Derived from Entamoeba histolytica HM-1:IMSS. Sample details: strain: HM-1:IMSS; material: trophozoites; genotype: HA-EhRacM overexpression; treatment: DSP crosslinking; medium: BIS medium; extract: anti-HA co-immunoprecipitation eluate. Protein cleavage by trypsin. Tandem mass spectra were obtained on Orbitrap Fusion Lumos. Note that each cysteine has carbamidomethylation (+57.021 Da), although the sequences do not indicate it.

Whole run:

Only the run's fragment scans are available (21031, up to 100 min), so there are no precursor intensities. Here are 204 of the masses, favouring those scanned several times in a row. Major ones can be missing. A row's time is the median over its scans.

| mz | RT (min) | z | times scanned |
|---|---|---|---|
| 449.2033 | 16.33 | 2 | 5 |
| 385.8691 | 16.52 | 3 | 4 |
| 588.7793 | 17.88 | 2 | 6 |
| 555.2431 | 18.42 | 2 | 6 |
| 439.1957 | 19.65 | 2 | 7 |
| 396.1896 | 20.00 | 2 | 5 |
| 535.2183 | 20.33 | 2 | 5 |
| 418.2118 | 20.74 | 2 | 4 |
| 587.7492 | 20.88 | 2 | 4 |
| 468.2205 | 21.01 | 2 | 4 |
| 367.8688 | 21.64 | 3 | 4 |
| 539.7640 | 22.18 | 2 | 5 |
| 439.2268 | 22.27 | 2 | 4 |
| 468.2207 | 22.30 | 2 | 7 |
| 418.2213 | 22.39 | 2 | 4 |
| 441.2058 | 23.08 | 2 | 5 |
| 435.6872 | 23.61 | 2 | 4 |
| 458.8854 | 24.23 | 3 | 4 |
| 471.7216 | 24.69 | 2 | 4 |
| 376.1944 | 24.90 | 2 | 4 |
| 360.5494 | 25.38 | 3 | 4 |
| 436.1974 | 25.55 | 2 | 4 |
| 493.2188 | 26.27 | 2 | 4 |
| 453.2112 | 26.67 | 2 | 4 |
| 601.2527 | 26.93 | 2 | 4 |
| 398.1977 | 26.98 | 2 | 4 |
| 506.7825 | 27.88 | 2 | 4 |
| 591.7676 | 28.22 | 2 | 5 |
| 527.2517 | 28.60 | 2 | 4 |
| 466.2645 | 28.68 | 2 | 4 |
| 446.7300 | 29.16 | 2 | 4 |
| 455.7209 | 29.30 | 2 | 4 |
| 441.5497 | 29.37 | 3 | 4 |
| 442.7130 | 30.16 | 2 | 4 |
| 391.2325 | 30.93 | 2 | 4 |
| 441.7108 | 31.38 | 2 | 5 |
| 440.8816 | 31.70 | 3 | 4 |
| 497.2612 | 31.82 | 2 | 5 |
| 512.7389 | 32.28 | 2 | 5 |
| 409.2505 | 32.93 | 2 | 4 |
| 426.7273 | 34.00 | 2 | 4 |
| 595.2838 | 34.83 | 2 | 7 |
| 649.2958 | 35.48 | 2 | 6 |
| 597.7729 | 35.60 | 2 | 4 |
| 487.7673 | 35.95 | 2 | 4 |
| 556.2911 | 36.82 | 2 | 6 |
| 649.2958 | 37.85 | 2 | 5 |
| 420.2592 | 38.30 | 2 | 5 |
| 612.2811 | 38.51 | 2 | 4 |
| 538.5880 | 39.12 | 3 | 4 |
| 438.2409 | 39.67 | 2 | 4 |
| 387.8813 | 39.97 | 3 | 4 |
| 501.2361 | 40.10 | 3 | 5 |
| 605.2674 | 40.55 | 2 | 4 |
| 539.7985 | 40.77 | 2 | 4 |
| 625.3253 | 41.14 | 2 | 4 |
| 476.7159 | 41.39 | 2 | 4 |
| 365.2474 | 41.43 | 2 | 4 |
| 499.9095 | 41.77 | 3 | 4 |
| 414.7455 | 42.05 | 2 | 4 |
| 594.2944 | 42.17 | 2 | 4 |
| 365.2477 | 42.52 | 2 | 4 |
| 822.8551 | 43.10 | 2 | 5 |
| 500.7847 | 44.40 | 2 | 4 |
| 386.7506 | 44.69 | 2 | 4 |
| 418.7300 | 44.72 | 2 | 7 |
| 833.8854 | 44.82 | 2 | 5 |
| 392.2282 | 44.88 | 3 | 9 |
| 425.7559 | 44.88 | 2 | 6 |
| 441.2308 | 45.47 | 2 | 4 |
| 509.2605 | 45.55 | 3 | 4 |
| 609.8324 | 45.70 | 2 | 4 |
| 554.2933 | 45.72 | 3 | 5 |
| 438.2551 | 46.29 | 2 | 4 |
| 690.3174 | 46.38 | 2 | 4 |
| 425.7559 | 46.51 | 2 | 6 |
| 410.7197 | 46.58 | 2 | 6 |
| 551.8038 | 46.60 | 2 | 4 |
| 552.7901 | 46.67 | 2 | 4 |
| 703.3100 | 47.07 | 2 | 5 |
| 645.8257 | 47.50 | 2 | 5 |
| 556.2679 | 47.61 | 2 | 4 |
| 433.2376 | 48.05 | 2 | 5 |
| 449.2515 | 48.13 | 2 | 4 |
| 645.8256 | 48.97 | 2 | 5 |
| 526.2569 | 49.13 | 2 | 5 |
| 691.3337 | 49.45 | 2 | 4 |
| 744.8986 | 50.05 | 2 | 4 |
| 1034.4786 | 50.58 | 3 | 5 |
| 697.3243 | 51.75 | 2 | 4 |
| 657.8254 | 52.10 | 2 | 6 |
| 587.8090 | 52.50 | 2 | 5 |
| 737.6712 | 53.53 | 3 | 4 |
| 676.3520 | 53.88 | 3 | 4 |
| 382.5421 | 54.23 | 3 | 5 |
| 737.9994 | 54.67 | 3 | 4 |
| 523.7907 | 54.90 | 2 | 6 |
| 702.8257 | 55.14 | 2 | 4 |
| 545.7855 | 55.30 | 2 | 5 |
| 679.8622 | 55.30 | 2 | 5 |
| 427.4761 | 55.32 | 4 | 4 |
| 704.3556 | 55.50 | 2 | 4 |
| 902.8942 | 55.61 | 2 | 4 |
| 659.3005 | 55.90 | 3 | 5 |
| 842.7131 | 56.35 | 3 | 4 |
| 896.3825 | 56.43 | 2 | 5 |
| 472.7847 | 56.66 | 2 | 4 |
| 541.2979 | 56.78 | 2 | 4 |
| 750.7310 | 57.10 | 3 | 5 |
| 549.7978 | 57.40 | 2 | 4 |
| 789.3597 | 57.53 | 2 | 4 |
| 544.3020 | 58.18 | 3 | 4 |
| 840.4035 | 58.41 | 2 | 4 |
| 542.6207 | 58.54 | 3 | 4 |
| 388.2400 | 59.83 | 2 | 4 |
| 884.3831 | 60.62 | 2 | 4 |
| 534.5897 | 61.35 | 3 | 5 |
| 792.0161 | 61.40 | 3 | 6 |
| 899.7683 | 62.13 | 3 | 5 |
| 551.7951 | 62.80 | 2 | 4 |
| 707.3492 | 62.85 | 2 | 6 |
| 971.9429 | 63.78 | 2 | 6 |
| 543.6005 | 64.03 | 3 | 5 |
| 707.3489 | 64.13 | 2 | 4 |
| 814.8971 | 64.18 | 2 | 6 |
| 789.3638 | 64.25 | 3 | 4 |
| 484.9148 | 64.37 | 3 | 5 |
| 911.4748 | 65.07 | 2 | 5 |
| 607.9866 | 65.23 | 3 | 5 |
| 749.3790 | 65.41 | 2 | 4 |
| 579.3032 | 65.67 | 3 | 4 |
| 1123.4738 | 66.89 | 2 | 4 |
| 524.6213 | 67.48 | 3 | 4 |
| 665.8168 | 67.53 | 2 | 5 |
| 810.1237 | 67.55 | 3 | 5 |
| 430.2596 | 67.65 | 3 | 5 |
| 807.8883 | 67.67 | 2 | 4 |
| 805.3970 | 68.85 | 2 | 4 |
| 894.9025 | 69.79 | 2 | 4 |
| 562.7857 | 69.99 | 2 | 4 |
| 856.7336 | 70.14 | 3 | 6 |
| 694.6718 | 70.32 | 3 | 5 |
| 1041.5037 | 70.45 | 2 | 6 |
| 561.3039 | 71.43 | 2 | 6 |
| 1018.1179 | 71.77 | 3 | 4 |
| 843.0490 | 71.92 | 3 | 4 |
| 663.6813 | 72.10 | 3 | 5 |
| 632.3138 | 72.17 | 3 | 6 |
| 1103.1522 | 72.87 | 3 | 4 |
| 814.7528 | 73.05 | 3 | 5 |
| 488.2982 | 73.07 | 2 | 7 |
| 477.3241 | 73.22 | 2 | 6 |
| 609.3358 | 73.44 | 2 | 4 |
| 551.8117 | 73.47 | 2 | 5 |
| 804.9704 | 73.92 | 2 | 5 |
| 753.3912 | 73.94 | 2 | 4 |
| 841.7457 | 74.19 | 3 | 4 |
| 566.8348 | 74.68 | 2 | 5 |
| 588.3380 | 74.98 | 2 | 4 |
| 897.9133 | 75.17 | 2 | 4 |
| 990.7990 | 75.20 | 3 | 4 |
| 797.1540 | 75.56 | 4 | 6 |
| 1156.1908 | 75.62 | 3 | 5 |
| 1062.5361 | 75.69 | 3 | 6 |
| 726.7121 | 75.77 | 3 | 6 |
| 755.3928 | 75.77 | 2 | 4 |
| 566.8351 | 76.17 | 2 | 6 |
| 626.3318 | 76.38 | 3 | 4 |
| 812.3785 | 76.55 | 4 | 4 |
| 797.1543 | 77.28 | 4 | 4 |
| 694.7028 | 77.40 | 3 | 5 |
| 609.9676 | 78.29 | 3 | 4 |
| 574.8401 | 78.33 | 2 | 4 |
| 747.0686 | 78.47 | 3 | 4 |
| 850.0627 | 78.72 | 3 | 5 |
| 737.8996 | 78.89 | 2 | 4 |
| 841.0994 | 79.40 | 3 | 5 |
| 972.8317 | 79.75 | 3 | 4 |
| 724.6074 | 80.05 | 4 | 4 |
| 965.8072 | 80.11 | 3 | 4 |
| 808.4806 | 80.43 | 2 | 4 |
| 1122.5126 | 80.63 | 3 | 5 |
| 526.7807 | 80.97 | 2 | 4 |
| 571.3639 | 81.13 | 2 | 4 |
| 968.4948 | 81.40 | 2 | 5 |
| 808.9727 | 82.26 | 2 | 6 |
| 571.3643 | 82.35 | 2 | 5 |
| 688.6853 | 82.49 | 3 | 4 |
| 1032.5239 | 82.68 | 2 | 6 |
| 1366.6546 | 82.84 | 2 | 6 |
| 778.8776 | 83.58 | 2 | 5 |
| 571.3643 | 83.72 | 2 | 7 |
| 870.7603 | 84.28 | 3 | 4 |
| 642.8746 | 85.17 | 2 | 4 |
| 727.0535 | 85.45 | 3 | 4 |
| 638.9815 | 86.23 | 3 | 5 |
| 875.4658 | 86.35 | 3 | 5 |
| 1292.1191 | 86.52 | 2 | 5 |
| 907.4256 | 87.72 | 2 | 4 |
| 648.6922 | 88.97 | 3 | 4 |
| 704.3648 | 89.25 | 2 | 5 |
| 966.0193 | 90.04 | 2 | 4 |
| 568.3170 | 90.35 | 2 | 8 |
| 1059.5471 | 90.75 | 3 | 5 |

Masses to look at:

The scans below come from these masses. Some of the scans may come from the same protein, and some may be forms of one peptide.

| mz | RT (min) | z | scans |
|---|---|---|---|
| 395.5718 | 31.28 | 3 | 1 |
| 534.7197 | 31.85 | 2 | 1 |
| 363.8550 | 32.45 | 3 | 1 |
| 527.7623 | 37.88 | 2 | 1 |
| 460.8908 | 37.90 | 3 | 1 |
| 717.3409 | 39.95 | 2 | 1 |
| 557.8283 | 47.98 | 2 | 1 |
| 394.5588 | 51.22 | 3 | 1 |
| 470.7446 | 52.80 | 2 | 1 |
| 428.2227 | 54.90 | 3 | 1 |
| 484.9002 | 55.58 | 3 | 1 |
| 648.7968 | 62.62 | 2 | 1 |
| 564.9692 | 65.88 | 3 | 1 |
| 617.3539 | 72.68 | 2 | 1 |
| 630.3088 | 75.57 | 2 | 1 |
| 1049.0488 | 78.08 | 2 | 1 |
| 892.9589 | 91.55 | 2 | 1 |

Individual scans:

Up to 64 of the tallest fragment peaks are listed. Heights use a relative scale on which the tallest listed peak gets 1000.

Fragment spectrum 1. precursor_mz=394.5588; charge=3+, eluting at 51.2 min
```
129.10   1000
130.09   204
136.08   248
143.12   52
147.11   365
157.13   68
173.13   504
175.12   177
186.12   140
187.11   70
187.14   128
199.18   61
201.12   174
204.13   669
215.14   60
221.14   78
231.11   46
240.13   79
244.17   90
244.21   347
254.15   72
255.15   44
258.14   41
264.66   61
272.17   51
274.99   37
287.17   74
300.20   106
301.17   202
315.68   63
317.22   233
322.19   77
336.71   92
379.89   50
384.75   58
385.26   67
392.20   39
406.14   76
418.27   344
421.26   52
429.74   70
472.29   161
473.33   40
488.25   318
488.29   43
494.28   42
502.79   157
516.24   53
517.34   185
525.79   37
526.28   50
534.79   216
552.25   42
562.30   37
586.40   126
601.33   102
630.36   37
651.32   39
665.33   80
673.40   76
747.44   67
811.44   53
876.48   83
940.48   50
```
Best hit: IKEFM(+15.99)VTLGK (99%)
Explained peaks:
* 129.10 = y1-H2O
* 130.09 = y1-NH3
* 147.11 = y1
* 186.12 = y2-H2O
* 187.11 = y2-NH3
* 201.12 = y4-NH3^2+
* 204.13 = y2
* 317.22 = y3
* 418.27 = y4
* 502.79 = y9-CH4SO^2+
* 517.34 = y5
* 525.79 = y9-H2O^2+
* 526.28 = y9-NH3^2+
* 534.79 = y9^2+
* 552.25 = KEFM(+15.99) internal
* 601.33 = b5-CH4SO
* 665.33 = b5
* 747.44 = y7-CH4SO
* 811.44 = y7
* 876.48 = y8-CH4SO
* 940.48 = y8

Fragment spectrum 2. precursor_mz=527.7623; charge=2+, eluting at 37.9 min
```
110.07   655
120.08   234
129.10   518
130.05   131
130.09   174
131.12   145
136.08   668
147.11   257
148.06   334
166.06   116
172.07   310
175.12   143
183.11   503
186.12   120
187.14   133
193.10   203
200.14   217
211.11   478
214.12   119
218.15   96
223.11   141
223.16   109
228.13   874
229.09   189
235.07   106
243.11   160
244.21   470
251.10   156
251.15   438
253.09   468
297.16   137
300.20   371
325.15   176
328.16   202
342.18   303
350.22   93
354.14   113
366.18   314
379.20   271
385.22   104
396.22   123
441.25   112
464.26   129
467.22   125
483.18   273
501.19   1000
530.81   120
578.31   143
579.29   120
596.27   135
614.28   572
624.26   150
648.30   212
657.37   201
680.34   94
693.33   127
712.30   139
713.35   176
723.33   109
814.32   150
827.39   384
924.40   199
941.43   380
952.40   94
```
Best hit: LNNVLHDTE (99%)
Explained peaks:
* 110.07 = immonium H
* 130.05 = y1-H2O
* 148.06 = y1
* 186.12 = NV-CO internal
* 200.14 = a2
* 211.11 = b2-NH3
* 214.12 = NV internal
* 223.16 = LH-CO internal
* 228.13 = b2
* 229.09 = NN internal
* 251.10 = y4^2+
* 251.15 = LH internal
* 253.09 = HD internal
* 325.15 = b3-NH3
* 328.16 = NNV internal
* 342.18 = b3
* 350.22 = VLH internal
* 354.14 = HDT internal
* 366.18 = LHD internal
* 441.25 = b4
* 464.26 = NVLH internal
* 467.22 = LHDT internal
* 483.18 = y4-H2O
* 501.19 = y4
* 596.27 = y5-H2O
* 614.28 = y5
* 827.39 = y7
* 924.40 = y8-NH3
* 941.43 = y8

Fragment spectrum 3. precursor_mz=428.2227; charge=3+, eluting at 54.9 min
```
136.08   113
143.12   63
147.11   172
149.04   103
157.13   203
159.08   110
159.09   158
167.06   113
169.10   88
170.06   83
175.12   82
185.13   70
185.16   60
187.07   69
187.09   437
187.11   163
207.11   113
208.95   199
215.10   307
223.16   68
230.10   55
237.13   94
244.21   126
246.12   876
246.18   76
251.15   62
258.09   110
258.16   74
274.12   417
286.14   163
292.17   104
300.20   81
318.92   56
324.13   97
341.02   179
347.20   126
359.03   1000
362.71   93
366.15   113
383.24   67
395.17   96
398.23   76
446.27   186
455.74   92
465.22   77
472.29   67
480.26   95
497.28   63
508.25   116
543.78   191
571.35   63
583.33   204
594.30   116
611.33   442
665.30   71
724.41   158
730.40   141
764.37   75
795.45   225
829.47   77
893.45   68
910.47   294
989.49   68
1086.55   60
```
Best hit: SWVDAINNHVK (99%)
Explained peaks:
* 147.11 = y1
* 159.09 = immonium W
* 246.12 = a2
* 246.18 = y2
* 274.12 = b2
* 286.14 = VDA internal
* 362.71 = y6^2+
* 366.15 = NNH internal
* 383.24 = y3
* 398.23 = y7^2+
* 455.74 = y8^2+
* 465.22 = NNHV internal
* 480.26 = y4-NH3
* 497.28 = y4
* 594.30 = y5-NH3
* 611.33 = y5
* 724.41 = y6
* 795.45 = y7
* 893.45 = y8-NH3
* 910.47 = y8
Probable second peptide in the scan: IAGEHLPCVFHVTAR, 4+, precursor 427.48. Ions: y1 175.12, b2 185.13, y3 347.20, y4 446.27, b5 508.25, y5 583.33, y6 730.40, y7 829.47, y8 989.49, y9 1086.55

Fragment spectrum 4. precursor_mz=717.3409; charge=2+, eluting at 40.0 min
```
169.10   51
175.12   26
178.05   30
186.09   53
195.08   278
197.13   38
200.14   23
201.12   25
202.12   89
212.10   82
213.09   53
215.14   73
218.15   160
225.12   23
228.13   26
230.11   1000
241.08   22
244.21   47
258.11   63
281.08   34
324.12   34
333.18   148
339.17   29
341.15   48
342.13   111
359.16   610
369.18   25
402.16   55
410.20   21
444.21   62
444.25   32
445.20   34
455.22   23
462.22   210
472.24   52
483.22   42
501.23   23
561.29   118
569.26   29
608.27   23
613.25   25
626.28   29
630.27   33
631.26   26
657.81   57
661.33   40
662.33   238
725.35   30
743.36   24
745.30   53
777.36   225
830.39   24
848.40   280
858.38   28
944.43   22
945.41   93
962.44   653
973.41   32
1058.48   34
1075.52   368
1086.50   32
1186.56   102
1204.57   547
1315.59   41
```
Best hit: TQEINADTVEDAK (99%)
Explained peaks:
* 186.09 = NA internal
* 200.14 = y2-H2O
* 201.12 = y2-NH3
* 202.12 = a2
* 212.10 = b2-H2O
* 213.09 = b2-NH3
* 218.15 = y2
* 228.13 = IN internal
* 230.11 = b2
* 258.11 = QE internal
* 333.18 = y3
* 341.15 = b3-H2O
* 342.13 = b3-NH3
* 359.16 = b3
* 402.16 = NADT internal
* 444.21 = y4-H2O
* 444.25 = a4
* 445.20 = y4-NH3
* 455.22 = b4-NH3
* 462.22 = y4
* 472.24 = b4
* 561.29 = y5
* 569.26 = b5-NH3
* 657.81 = y12-H2O^2+
* 662.33 = y6
* 777.36 = y7
* 830.39 = y8-H2O
* 848.40 = y8
* 944.43 = y9-H2O
* 945.41 = y9-NH3
* 962.44 = y9
* 1075.52 = y10
* 1186.56 = y11-H2O
* 1204.57 = y11
* 1315.59 = y12-NH3

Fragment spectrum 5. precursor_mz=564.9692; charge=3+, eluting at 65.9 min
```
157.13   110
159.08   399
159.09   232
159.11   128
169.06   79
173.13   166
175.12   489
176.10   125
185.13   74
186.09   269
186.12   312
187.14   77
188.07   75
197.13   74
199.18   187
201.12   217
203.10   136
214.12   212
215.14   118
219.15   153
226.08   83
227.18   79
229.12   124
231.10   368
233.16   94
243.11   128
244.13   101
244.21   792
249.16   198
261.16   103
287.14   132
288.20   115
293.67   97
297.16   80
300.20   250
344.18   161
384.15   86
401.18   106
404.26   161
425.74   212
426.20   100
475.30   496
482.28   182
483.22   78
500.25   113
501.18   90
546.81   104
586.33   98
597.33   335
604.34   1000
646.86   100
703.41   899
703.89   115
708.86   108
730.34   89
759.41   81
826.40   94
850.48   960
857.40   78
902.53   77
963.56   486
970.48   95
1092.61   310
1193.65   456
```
Best hit: TGQNVTELFVEATKR (99%)
Explained peaks:
* 159.08 = b2
* 173.13 = VT-CO internal
* 175.12 = y1
* 186.09 = GQ internal
* 186.12 = NV-CO internal
* 201.12 = VT internal
* 203.10 = TE-CO internal
* 214.12 = NV internal
* 229.12 = VE internal
* 231.10 = TE internal
* 233.16 = LF-CO internal
* 243.11 = QN internal
* 261.16 = LF internal
* 287.14 = b3
* 293.67 = y5-H2O^2+
* 344.18 = TEL internal
* 384.15 = b4-NH3
* 401.18 = b4
* 404.26 = y3
* 425.74 = y7^2+
* 475.30 = y4
* 482.28 = y8^2+
* 483.22 = b5-NH3
* 500.25 = b5
* 546.81 = y9^2+
* 586.33 = y5-H2O
* 597.33 = y10^2+
* 604.34 = y5
* 646.86 = y11^2+
* 703.41 = y6
* 703.89 = y12^2+
* 730.34 = b7
* 759.41 = y13-NH3^2+
* 826.40 = b8-NH3
* 850.48 = y7
* 963.56 = y8
* 1092.61 = y9
* 1193.65 = y10

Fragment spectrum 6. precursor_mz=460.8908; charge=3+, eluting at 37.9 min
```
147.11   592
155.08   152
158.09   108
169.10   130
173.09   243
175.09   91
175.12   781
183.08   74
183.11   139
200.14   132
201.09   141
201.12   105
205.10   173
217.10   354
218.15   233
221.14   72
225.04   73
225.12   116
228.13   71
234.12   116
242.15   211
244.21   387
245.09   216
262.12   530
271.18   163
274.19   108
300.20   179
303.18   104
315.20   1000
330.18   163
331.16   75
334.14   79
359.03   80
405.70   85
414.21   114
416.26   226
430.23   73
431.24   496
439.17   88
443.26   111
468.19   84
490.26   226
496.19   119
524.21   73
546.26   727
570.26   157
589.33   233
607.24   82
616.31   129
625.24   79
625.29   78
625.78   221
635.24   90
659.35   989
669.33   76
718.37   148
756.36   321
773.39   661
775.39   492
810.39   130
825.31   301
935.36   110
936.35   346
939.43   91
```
Best hit: IQAEEGHWDPAK (99%)
Explained peaks:
* 147.11 = y1
* 200.14 = y2-H2O
* 201.12 = y2-NH3
* 218.15 = y2
* 225.12 = b2-NH3
* 242.15 = b2
* 315.20 = y3
* 405.70 = y7^2+
* 430.23 = y4
* 439.17 = HWD internal
* 570.26 = y10^2+
* 616.31 = y5
* 625.29 = y11-H2O^2+
* 625.78 = y11-NH3^2+
* 810.39 = y7
* 939.43 = y8

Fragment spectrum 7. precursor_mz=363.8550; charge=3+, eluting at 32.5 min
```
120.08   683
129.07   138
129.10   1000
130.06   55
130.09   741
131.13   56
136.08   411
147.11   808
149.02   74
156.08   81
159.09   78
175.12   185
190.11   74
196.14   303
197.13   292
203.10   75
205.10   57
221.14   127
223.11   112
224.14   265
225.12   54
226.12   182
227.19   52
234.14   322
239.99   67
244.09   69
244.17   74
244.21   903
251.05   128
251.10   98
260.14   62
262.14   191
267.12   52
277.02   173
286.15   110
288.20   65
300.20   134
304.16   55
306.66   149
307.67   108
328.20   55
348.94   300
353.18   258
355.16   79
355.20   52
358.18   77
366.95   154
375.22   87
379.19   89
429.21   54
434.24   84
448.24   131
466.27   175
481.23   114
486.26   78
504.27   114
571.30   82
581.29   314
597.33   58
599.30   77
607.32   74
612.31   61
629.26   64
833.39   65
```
Best hit: KGADFHTWK (99%)
Explained peaks:
* 120.08 = b3-H2O^2+
* 129.10 = y1-H2O
* 130.09 = y1-NH3
* 147.11 = y1
* 159.09 = immonium W
* 244.09 = GAD internal
* 286.15 = y4^2+
* 355.16 = b4-NH3
* 358.18 = prec-NH3^3+
* 379.19 = b7^2+
* 434.24 = y3
* 481.23 = y8^2+
* 571.30 = y4
* 833.39 = y6

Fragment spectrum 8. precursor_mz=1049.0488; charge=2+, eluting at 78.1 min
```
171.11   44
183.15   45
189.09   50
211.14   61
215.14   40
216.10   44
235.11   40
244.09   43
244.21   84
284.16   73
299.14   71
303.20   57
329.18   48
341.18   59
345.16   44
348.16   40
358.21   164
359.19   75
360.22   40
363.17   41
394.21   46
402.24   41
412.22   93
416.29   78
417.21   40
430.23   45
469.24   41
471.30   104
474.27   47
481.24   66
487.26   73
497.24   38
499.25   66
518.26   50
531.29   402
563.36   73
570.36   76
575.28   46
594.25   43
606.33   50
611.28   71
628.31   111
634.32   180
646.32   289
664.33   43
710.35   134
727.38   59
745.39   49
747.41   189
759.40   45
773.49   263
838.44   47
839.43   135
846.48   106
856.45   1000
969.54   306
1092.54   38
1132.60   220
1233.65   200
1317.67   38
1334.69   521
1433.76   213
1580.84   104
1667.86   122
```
Best hit: STIGASFVTTYLPIDGNNVK (99%)
Explained peaks:
* 171.11 = IG internal
* 183.15 = LP-CO internal
* 189.09 = b2
* 211.14 = LP internal
* 215.14 = TI internal
* 216.10 = GAS internal
* 235.11 = SF internal
* 284.16 = b3-H2O
* 329.18 = IGAS internal
* 341.18 = b4-H2O
* 359.19 = b4
* 360.22 = y3
* 363.17 = GASF internal
* 402.24 = a5
* 412.22 = b5-H2O
* 430.23 = b5
* 474.27 = y4
* 497.24 = PIDGN internal
* 499.25 = b6-H2O
* 531.29 = y5
* 611.28 = PIDGNN internal
* 628.31 = y6-H2O
* 646.32 = y6
* 664.33 = b7
* 745.39 = b8-H2O
* 759.40 = y7
* 838.44 = y8-H2O
* 839.43 = y8-NH3
* 856.45 = y8
* 969.54 = y9
* 1132.60 = y10
* 1233.65 = y11
* 1317.67 = y12-NH3
* 1334.69 = y12
* 1433.76 = y13
* 1580.84 = y14
* 1667.86 = y15

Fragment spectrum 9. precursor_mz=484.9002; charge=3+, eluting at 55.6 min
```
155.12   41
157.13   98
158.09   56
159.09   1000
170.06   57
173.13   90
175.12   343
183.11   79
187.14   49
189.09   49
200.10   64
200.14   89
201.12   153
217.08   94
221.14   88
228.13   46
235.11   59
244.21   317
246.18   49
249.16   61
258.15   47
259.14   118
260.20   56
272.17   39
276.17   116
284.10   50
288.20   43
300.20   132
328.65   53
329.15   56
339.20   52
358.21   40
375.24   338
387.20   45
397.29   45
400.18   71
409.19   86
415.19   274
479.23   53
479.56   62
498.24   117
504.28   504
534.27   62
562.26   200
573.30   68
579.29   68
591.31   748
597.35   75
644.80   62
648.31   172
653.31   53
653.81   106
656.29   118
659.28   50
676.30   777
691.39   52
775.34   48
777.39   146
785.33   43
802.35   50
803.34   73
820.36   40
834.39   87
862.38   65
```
Best hit: REEFNWSEVTR (99%)
Explained peaks:
* 158.09 = y1-NH3
* 159.09 = immonium W
* 173.13 = VT-CO internal
* 175.12 = y1
* 183.11 = VT-H2O internal
* 189.09 = SE-CO internal
* 201.12 = VT internal
* 217.08 = SE internal
* 259.14 = y2-NH3
* 276.17 = y2
* 358.21 = y3-NH3
* 375.24 = y3
* 387.20 = a3
* 415.19 = b3
* 479.23 = prec-NH3^3+
* 479.56 = prec-NH3^3+ isotope
* 504.28 = y4
* 534.27 = a4
* 562.26 = b4
* 573.30 = y5-H2O
* 591.31 = y5
* 648.31 = a5
* 659.28 = b5-NH3
* 676.30 = b5
* 777.39 = y6
* 834.39 = a6
* 862.38 = b6

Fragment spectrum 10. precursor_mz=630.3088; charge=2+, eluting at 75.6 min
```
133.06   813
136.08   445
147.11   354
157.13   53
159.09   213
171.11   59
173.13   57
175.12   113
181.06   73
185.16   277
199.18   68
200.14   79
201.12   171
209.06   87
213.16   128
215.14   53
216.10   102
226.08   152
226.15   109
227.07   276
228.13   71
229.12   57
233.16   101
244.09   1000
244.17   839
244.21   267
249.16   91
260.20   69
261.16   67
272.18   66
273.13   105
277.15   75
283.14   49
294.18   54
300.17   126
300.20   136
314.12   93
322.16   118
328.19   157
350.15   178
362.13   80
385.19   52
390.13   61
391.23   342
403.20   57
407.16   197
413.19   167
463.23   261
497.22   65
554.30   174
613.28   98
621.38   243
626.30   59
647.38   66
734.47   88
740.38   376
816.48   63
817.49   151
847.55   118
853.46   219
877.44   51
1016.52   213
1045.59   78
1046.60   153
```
Best hit: DQYIWYFPK (99%)
Explained peaks:
* 136.08 = immonium Y
* 147.11 = y1
* 159.09 = immonium W
* 216.10 = a2
* 226.08 = b2-H2O
* 226.15 = y2-H2O
* 227.07 = b2-NH3
* 244.09 = b2
* 244.17 = y2
* 249.16 = YI-CO internal
* 272.18 = IW-CO internal
* 277.15 = YI internal
* 300.17 = IW internal
* 322.16 = WY-CO internal
* 350.15 = WY internal
* 390.13 = b3-NH3
* 391.23 = y3
* 407.16 = b3
* 463.23 = YIW internal
* 497.22 = WYF internal
* 554.30 = y4
* 626.30 = YIWY internal
* 740.38 = y5
* 853.46 = y6
* 1016.52 = y7

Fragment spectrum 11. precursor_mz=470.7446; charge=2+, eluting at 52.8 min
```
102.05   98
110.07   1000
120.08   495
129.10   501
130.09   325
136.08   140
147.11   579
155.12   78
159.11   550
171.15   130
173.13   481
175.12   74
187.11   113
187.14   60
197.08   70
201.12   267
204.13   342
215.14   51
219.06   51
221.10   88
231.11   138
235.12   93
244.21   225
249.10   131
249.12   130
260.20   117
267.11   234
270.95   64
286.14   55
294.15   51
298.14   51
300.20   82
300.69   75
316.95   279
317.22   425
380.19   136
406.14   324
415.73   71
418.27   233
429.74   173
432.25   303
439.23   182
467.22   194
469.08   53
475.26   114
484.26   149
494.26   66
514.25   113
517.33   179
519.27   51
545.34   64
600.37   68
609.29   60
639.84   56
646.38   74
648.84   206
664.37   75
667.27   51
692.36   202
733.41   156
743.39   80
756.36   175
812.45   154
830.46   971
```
Relative to scan 1, the neutral mass is about 241.18 Da lighter. Recurring here: scan 1's y1, y2, y3, y4 and y5.
Best hit: EFM(+15.99)VTLGK (99%)
Explained peaks:
* 102.05 = a1
* 120.08 = immonium F
* 129.10 = y1-H2O
* 130.09 = y1-NH3
* 147.11 = y1
* 187.11 = y2-NH3
* 201.12 = y4-NH3^2+
* 204.13 = y2
* 249.12 = a2
* 317.22 = y3
* 406.14 = b3-H2O
* 418.27 = y4
* 517.33 = y5
* 600.37 = y6-CH4SO
* 664.37 = y6

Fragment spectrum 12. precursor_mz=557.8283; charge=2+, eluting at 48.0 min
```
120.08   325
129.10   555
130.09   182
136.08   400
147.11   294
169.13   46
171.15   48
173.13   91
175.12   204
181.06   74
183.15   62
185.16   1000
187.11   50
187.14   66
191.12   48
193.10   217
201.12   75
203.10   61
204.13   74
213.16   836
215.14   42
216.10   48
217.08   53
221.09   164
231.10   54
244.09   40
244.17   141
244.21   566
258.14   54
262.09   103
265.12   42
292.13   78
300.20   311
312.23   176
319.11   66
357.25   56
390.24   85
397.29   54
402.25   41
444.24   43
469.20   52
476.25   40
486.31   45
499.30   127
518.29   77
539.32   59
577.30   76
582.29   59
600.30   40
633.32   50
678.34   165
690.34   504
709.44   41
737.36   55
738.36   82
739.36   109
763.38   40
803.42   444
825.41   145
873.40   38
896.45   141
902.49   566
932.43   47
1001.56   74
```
Best hit: IVVIGDQSVGK (95%)
Explained peaks:
* 129.10 = y1-H2O
* 130.09 = y1-NH3
* 147.11 = y1
* 185.16 = a2
* 187.11 = y2-NH3
* 204.13 = y2
* 213.16 = b2
* 216.10 = QS internal
* 244.09 = DQ internal
* 312.23 = b3
* 390.24 = y4
* 518.29 = y5
* 633.32 = y6
* 690.34 = y7
* 803.42 = y8
* 902.49 = y9
* 1001.56 = y10
Probable second peptide in the scan: GYAFTTTAER, 2+, precursor 558.77. Ions: y1 175.12, b2 221.09, b3 292.13, y4 476.25, y5 577.30, y6 678.34, y7 825.41, y8 896.45

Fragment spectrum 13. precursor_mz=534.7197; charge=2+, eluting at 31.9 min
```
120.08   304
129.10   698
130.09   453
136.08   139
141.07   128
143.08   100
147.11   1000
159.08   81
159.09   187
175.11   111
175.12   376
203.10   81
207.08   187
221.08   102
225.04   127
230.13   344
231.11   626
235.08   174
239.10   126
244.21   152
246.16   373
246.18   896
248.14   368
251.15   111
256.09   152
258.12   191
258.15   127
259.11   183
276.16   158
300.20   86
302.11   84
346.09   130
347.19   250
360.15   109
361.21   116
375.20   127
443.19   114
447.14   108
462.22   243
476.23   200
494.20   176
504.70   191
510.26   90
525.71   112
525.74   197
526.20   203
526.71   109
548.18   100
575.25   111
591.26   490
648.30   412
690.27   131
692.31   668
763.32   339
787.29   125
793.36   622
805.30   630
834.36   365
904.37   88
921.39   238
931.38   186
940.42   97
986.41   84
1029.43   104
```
Best hit: M(+15.99)SADWDAEK (99%)
Explained peaks:
* 129.10 = y1-H2O
* 130.09 = y1-NH3
* 147.11 = y1
* 159.09 = immonium W
* 207.08 = a2
* 235.08 = b2
* 258.15 = y2-H2O
* 276.16 = y2
* 347.19 = y3
* 462.22 = y4
* 525.71 = prec-H2O^2+
* 526.20 = prec-NH3^2+
* 648.30 = y5
* 763.32 = y6
* 834.36 = y7
* 904.37 = y8-NH3
* 921.39 = y8
Probable second peptide in the scan: QFTTDDDVK, 2+, precursor 534.75. Ions: y2 246.18, y3 361.21, y4 476.23, y5 591.26, y6 692.31, y7 793.36, y8 940.42

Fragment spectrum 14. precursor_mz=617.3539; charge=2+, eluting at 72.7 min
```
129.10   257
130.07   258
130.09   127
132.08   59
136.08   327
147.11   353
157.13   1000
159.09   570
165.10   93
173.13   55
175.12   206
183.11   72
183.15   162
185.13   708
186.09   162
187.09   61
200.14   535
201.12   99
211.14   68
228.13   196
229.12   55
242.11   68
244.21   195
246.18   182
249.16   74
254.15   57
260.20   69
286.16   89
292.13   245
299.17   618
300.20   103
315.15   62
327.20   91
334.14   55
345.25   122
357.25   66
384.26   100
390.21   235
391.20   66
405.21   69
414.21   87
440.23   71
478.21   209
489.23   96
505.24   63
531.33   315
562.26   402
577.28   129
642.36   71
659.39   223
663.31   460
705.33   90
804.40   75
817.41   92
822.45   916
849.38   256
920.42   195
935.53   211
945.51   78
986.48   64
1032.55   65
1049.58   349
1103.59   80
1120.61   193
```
Best hit: LANIYQWVVK (99%)
Explained peaks:
* 129.10 = y1-H2O
* 130.09 = y1-NH3
* 136.08 = immonium Y
* 147.11 = y1
* 157.13 = a2
* 159.09 = immonium W
* 185.13 = b2
* 186.09 = AN internal
* 200.14 = NI-CO internal
* 228.13 = NI internal
* 246.18 = y2
* 286.16 = WV internal
* 292.13 = YQ internal
* 299.17 = b3
* 315.15 = QW internal
* 345.25 = y3
* 391.20 = NIY internal
* 405.21 = IYQ internal
* 414.21 = QWV internal
* 478.21 = YQW internal
* 531.33 = y4
* 577.28 = YQWV internal
* 642.36 = y5-NH3
* 659.39 = y5
* 822.45 = y6
* 935.53 = y7
* 1032.55 = y8-NH3
* 1049.58 = y8
* 1103.59 = y9-NH3
* 1120.61 = y9
Probable second peptide in the scan: ALSGPIYDIAWTGDSQR, 3+, precursor 617.31. Ions: y1 175.12, y3 390.21, y4 505.24, y5 562.26, y6 663.31, b8 817.41, y7 849.38, y8 920.42

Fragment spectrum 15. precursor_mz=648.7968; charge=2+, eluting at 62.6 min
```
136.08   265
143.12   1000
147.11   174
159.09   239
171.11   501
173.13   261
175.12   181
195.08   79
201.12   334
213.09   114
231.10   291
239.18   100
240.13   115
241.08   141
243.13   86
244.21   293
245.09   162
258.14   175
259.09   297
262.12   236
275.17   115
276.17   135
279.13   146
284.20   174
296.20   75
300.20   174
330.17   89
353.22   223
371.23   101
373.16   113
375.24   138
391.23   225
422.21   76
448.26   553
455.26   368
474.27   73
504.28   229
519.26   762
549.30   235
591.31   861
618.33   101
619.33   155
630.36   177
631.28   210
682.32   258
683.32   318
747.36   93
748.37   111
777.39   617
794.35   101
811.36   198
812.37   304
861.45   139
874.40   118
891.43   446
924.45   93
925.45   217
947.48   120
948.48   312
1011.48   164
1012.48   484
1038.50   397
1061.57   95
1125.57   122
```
Relative to scan 9, this peptide measures about 156.10 Da lighter. Shared peaks include that scan's y1, y2, y3, y4, y5 and y6. Moved by the same mass: that scan's b3 to 259.09 (b2 here).
Best hit: EEFNWSEVTR (99%)
Explained peaks:
* 159.09 = immonium W
* 175.12 = y1
* 231.10 = a2
* 241.08 = b2-H2O
* 259.09 = b2
* 276.17 = y2
* 330.17 = EVT internal
* 375.24 = y3
* 504.28 = y4
* 591.31 = y5
* 777.39 = y6
* 874.40 = y7-NH3
* 891.43 = y7
* 1038.50 = y8
Probable second peptide in the scan: GILSLEYPM(+15.99)QK, 2+, precursor 647.84. Ions: y1 147.11, b2 171.11, y2 275.17, b3 284.20, b4 371.23, y3 422.21, y4 519.26, y5 682.32, y6 811.36, y7 924.45, y8 1011.48

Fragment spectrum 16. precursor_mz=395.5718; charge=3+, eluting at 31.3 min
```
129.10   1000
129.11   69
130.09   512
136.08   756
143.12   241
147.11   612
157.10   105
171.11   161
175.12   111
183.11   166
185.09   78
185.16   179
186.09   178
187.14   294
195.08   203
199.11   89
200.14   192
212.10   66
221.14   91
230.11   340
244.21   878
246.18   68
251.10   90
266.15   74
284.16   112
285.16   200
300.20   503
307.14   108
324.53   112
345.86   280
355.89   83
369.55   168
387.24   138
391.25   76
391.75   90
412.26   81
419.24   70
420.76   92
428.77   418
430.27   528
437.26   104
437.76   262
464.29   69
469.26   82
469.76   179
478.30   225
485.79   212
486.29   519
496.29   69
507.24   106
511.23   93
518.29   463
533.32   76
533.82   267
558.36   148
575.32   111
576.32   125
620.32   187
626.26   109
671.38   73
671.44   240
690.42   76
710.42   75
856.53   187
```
Best hit: TQVGQLKPSVK (99%)
Explained peaks:
* 129.10 = y1-H2O
* 130.09 = y1-NH3
* 147.11 = y1
* 212.10 = b2-H2O
* 230.11 = b2
* 246.18 = y2
* 266.15 = PSV-H2O internal
* 284.16 = PSV internal
* 285.16 = QVG internal
* 391.25 = y7-H2O^2+
* 412.26 = y4-H2O
* 428.77 = y8^2+
* 430.27 = y4
* 478.30 = y9^2+
* 533.32 = y10-H2O^2+
* 533.82 = y10-NH3^2+
* 558.36 = y5
* 671.44 = y6
* 856.53 = y8

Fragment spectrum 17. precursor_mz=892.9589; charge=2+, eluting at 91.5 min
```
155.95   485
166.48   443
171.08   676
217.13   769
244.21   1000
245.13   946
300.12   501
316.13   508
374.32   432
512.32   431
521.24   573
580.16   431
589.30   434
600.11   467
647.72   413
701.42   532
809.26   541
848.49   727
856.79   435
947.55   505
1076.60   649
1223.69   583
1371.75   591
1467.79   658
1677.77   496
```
Best hit: TSEPFFEVFVNEIVK (90%)
Explained peaks:
* 171.08 = b2-H2O
* 300.12 = b3-H2O
* 521.24 = EPFF internal
* 701.42 = y6
* 848.49 = y7
* 947.55 = y8
* 1076.60 = y9
* 1223.69 = y10
* 1467.79 = y12

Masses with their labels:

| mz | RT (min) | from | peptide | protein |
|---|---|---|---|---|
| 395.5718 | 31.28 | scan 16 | TQVGQLKPSVK | Pleckstrin homology (PH) domain containing protein (C4LYX6) |
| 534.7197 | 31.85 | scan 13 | M(+15.99)SADWDAEK | Pleckstrin homology (PH) domain containing protein (C4LYX6) |
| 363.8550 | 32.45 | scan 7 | KGADFHTWK | Pleckstrin homology (PH) domain containing protein (C4LYX6) |
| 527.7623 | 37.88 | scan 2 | LNNVLHDTE | Pleckstrin homology (PH) domain containing protein (C4LYX6) |
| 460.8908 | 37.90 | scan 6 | IQAEEGHWDPAK | Pleckstrin homology (PH) domain containing protein (C4LYX6) |
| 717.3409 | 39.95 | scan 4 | TQEINADTVEDAK | Pleckstrin homology (PH) domain containing protein (C4LYX6) |
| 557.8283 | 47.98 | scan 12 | IVVIGDQSVGK | Rab family GTPase (A0A8U0WPU8) |
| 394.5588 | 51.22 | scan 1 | IKEFM(+15.99)VTLGK | Pleckstrin homology (PH) domain containing protein (C4LYX6) |
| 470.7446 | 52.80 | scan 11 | EFM(+15.99)VTLGK | Pleckstrin homology (PH) domain containing protein (C4LYX6) |
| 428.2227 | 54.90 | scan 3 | SWVDAINNHVK | Pleckstrin homology (PH) domain containing protein (C4LYX6) |
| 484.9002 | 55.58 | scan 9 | REEFNWSEVTR | Pleckstrin homology (PH) domain containing protein (C4LYX6) |
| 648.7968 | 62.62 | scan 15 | EEFNWSEVTR | Pleckstrin homology (PH) domain containing protein (C4LYX6) |
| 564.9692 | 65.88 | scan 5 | TGQNVTELFVEATKR | Rab family GTPase (A0A8U0WPU8) |
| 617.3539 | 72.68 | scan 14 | LANIYQWVVK | Pleckstrin homology (PH) domain containing protein (C4LYX6) |
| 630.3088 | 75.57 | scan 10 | DQYIWYFPK | Pleckstrin homology (PH) domain containing protein (C4LYX6) |
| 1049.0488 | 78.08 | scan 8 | STIGASFVTTYLPIDGNNVK | Rab family GTPase (A0A8U0WPU8) |
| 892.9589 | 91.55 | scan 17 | TSEPFFEVFVNEIVK | Pleckstrin homology (PH) domain containing protein (C4LYX6) |

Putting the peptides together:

- Scans 1, 2, 3, 4, 6, 7, 9, 10, 11, 13, 14, 15, 16 and 17: 14 peptides of Pleckstrin homology (PH) domain containing protein (EHI_117920, C4LYX6). These scans cover residues 40-50, 57-65, 73-81, 119-142, 191-212, 292-312, 325-339, 379-387 and 409-417 of its 417 residues.
- Scans 5, 8 and 12: 3 peptides of Rab family GTPase (EHI_129740, A0A8U0WPU8). These scans cover residues 10-20, 38-57 and 153-167 of its 202 residues.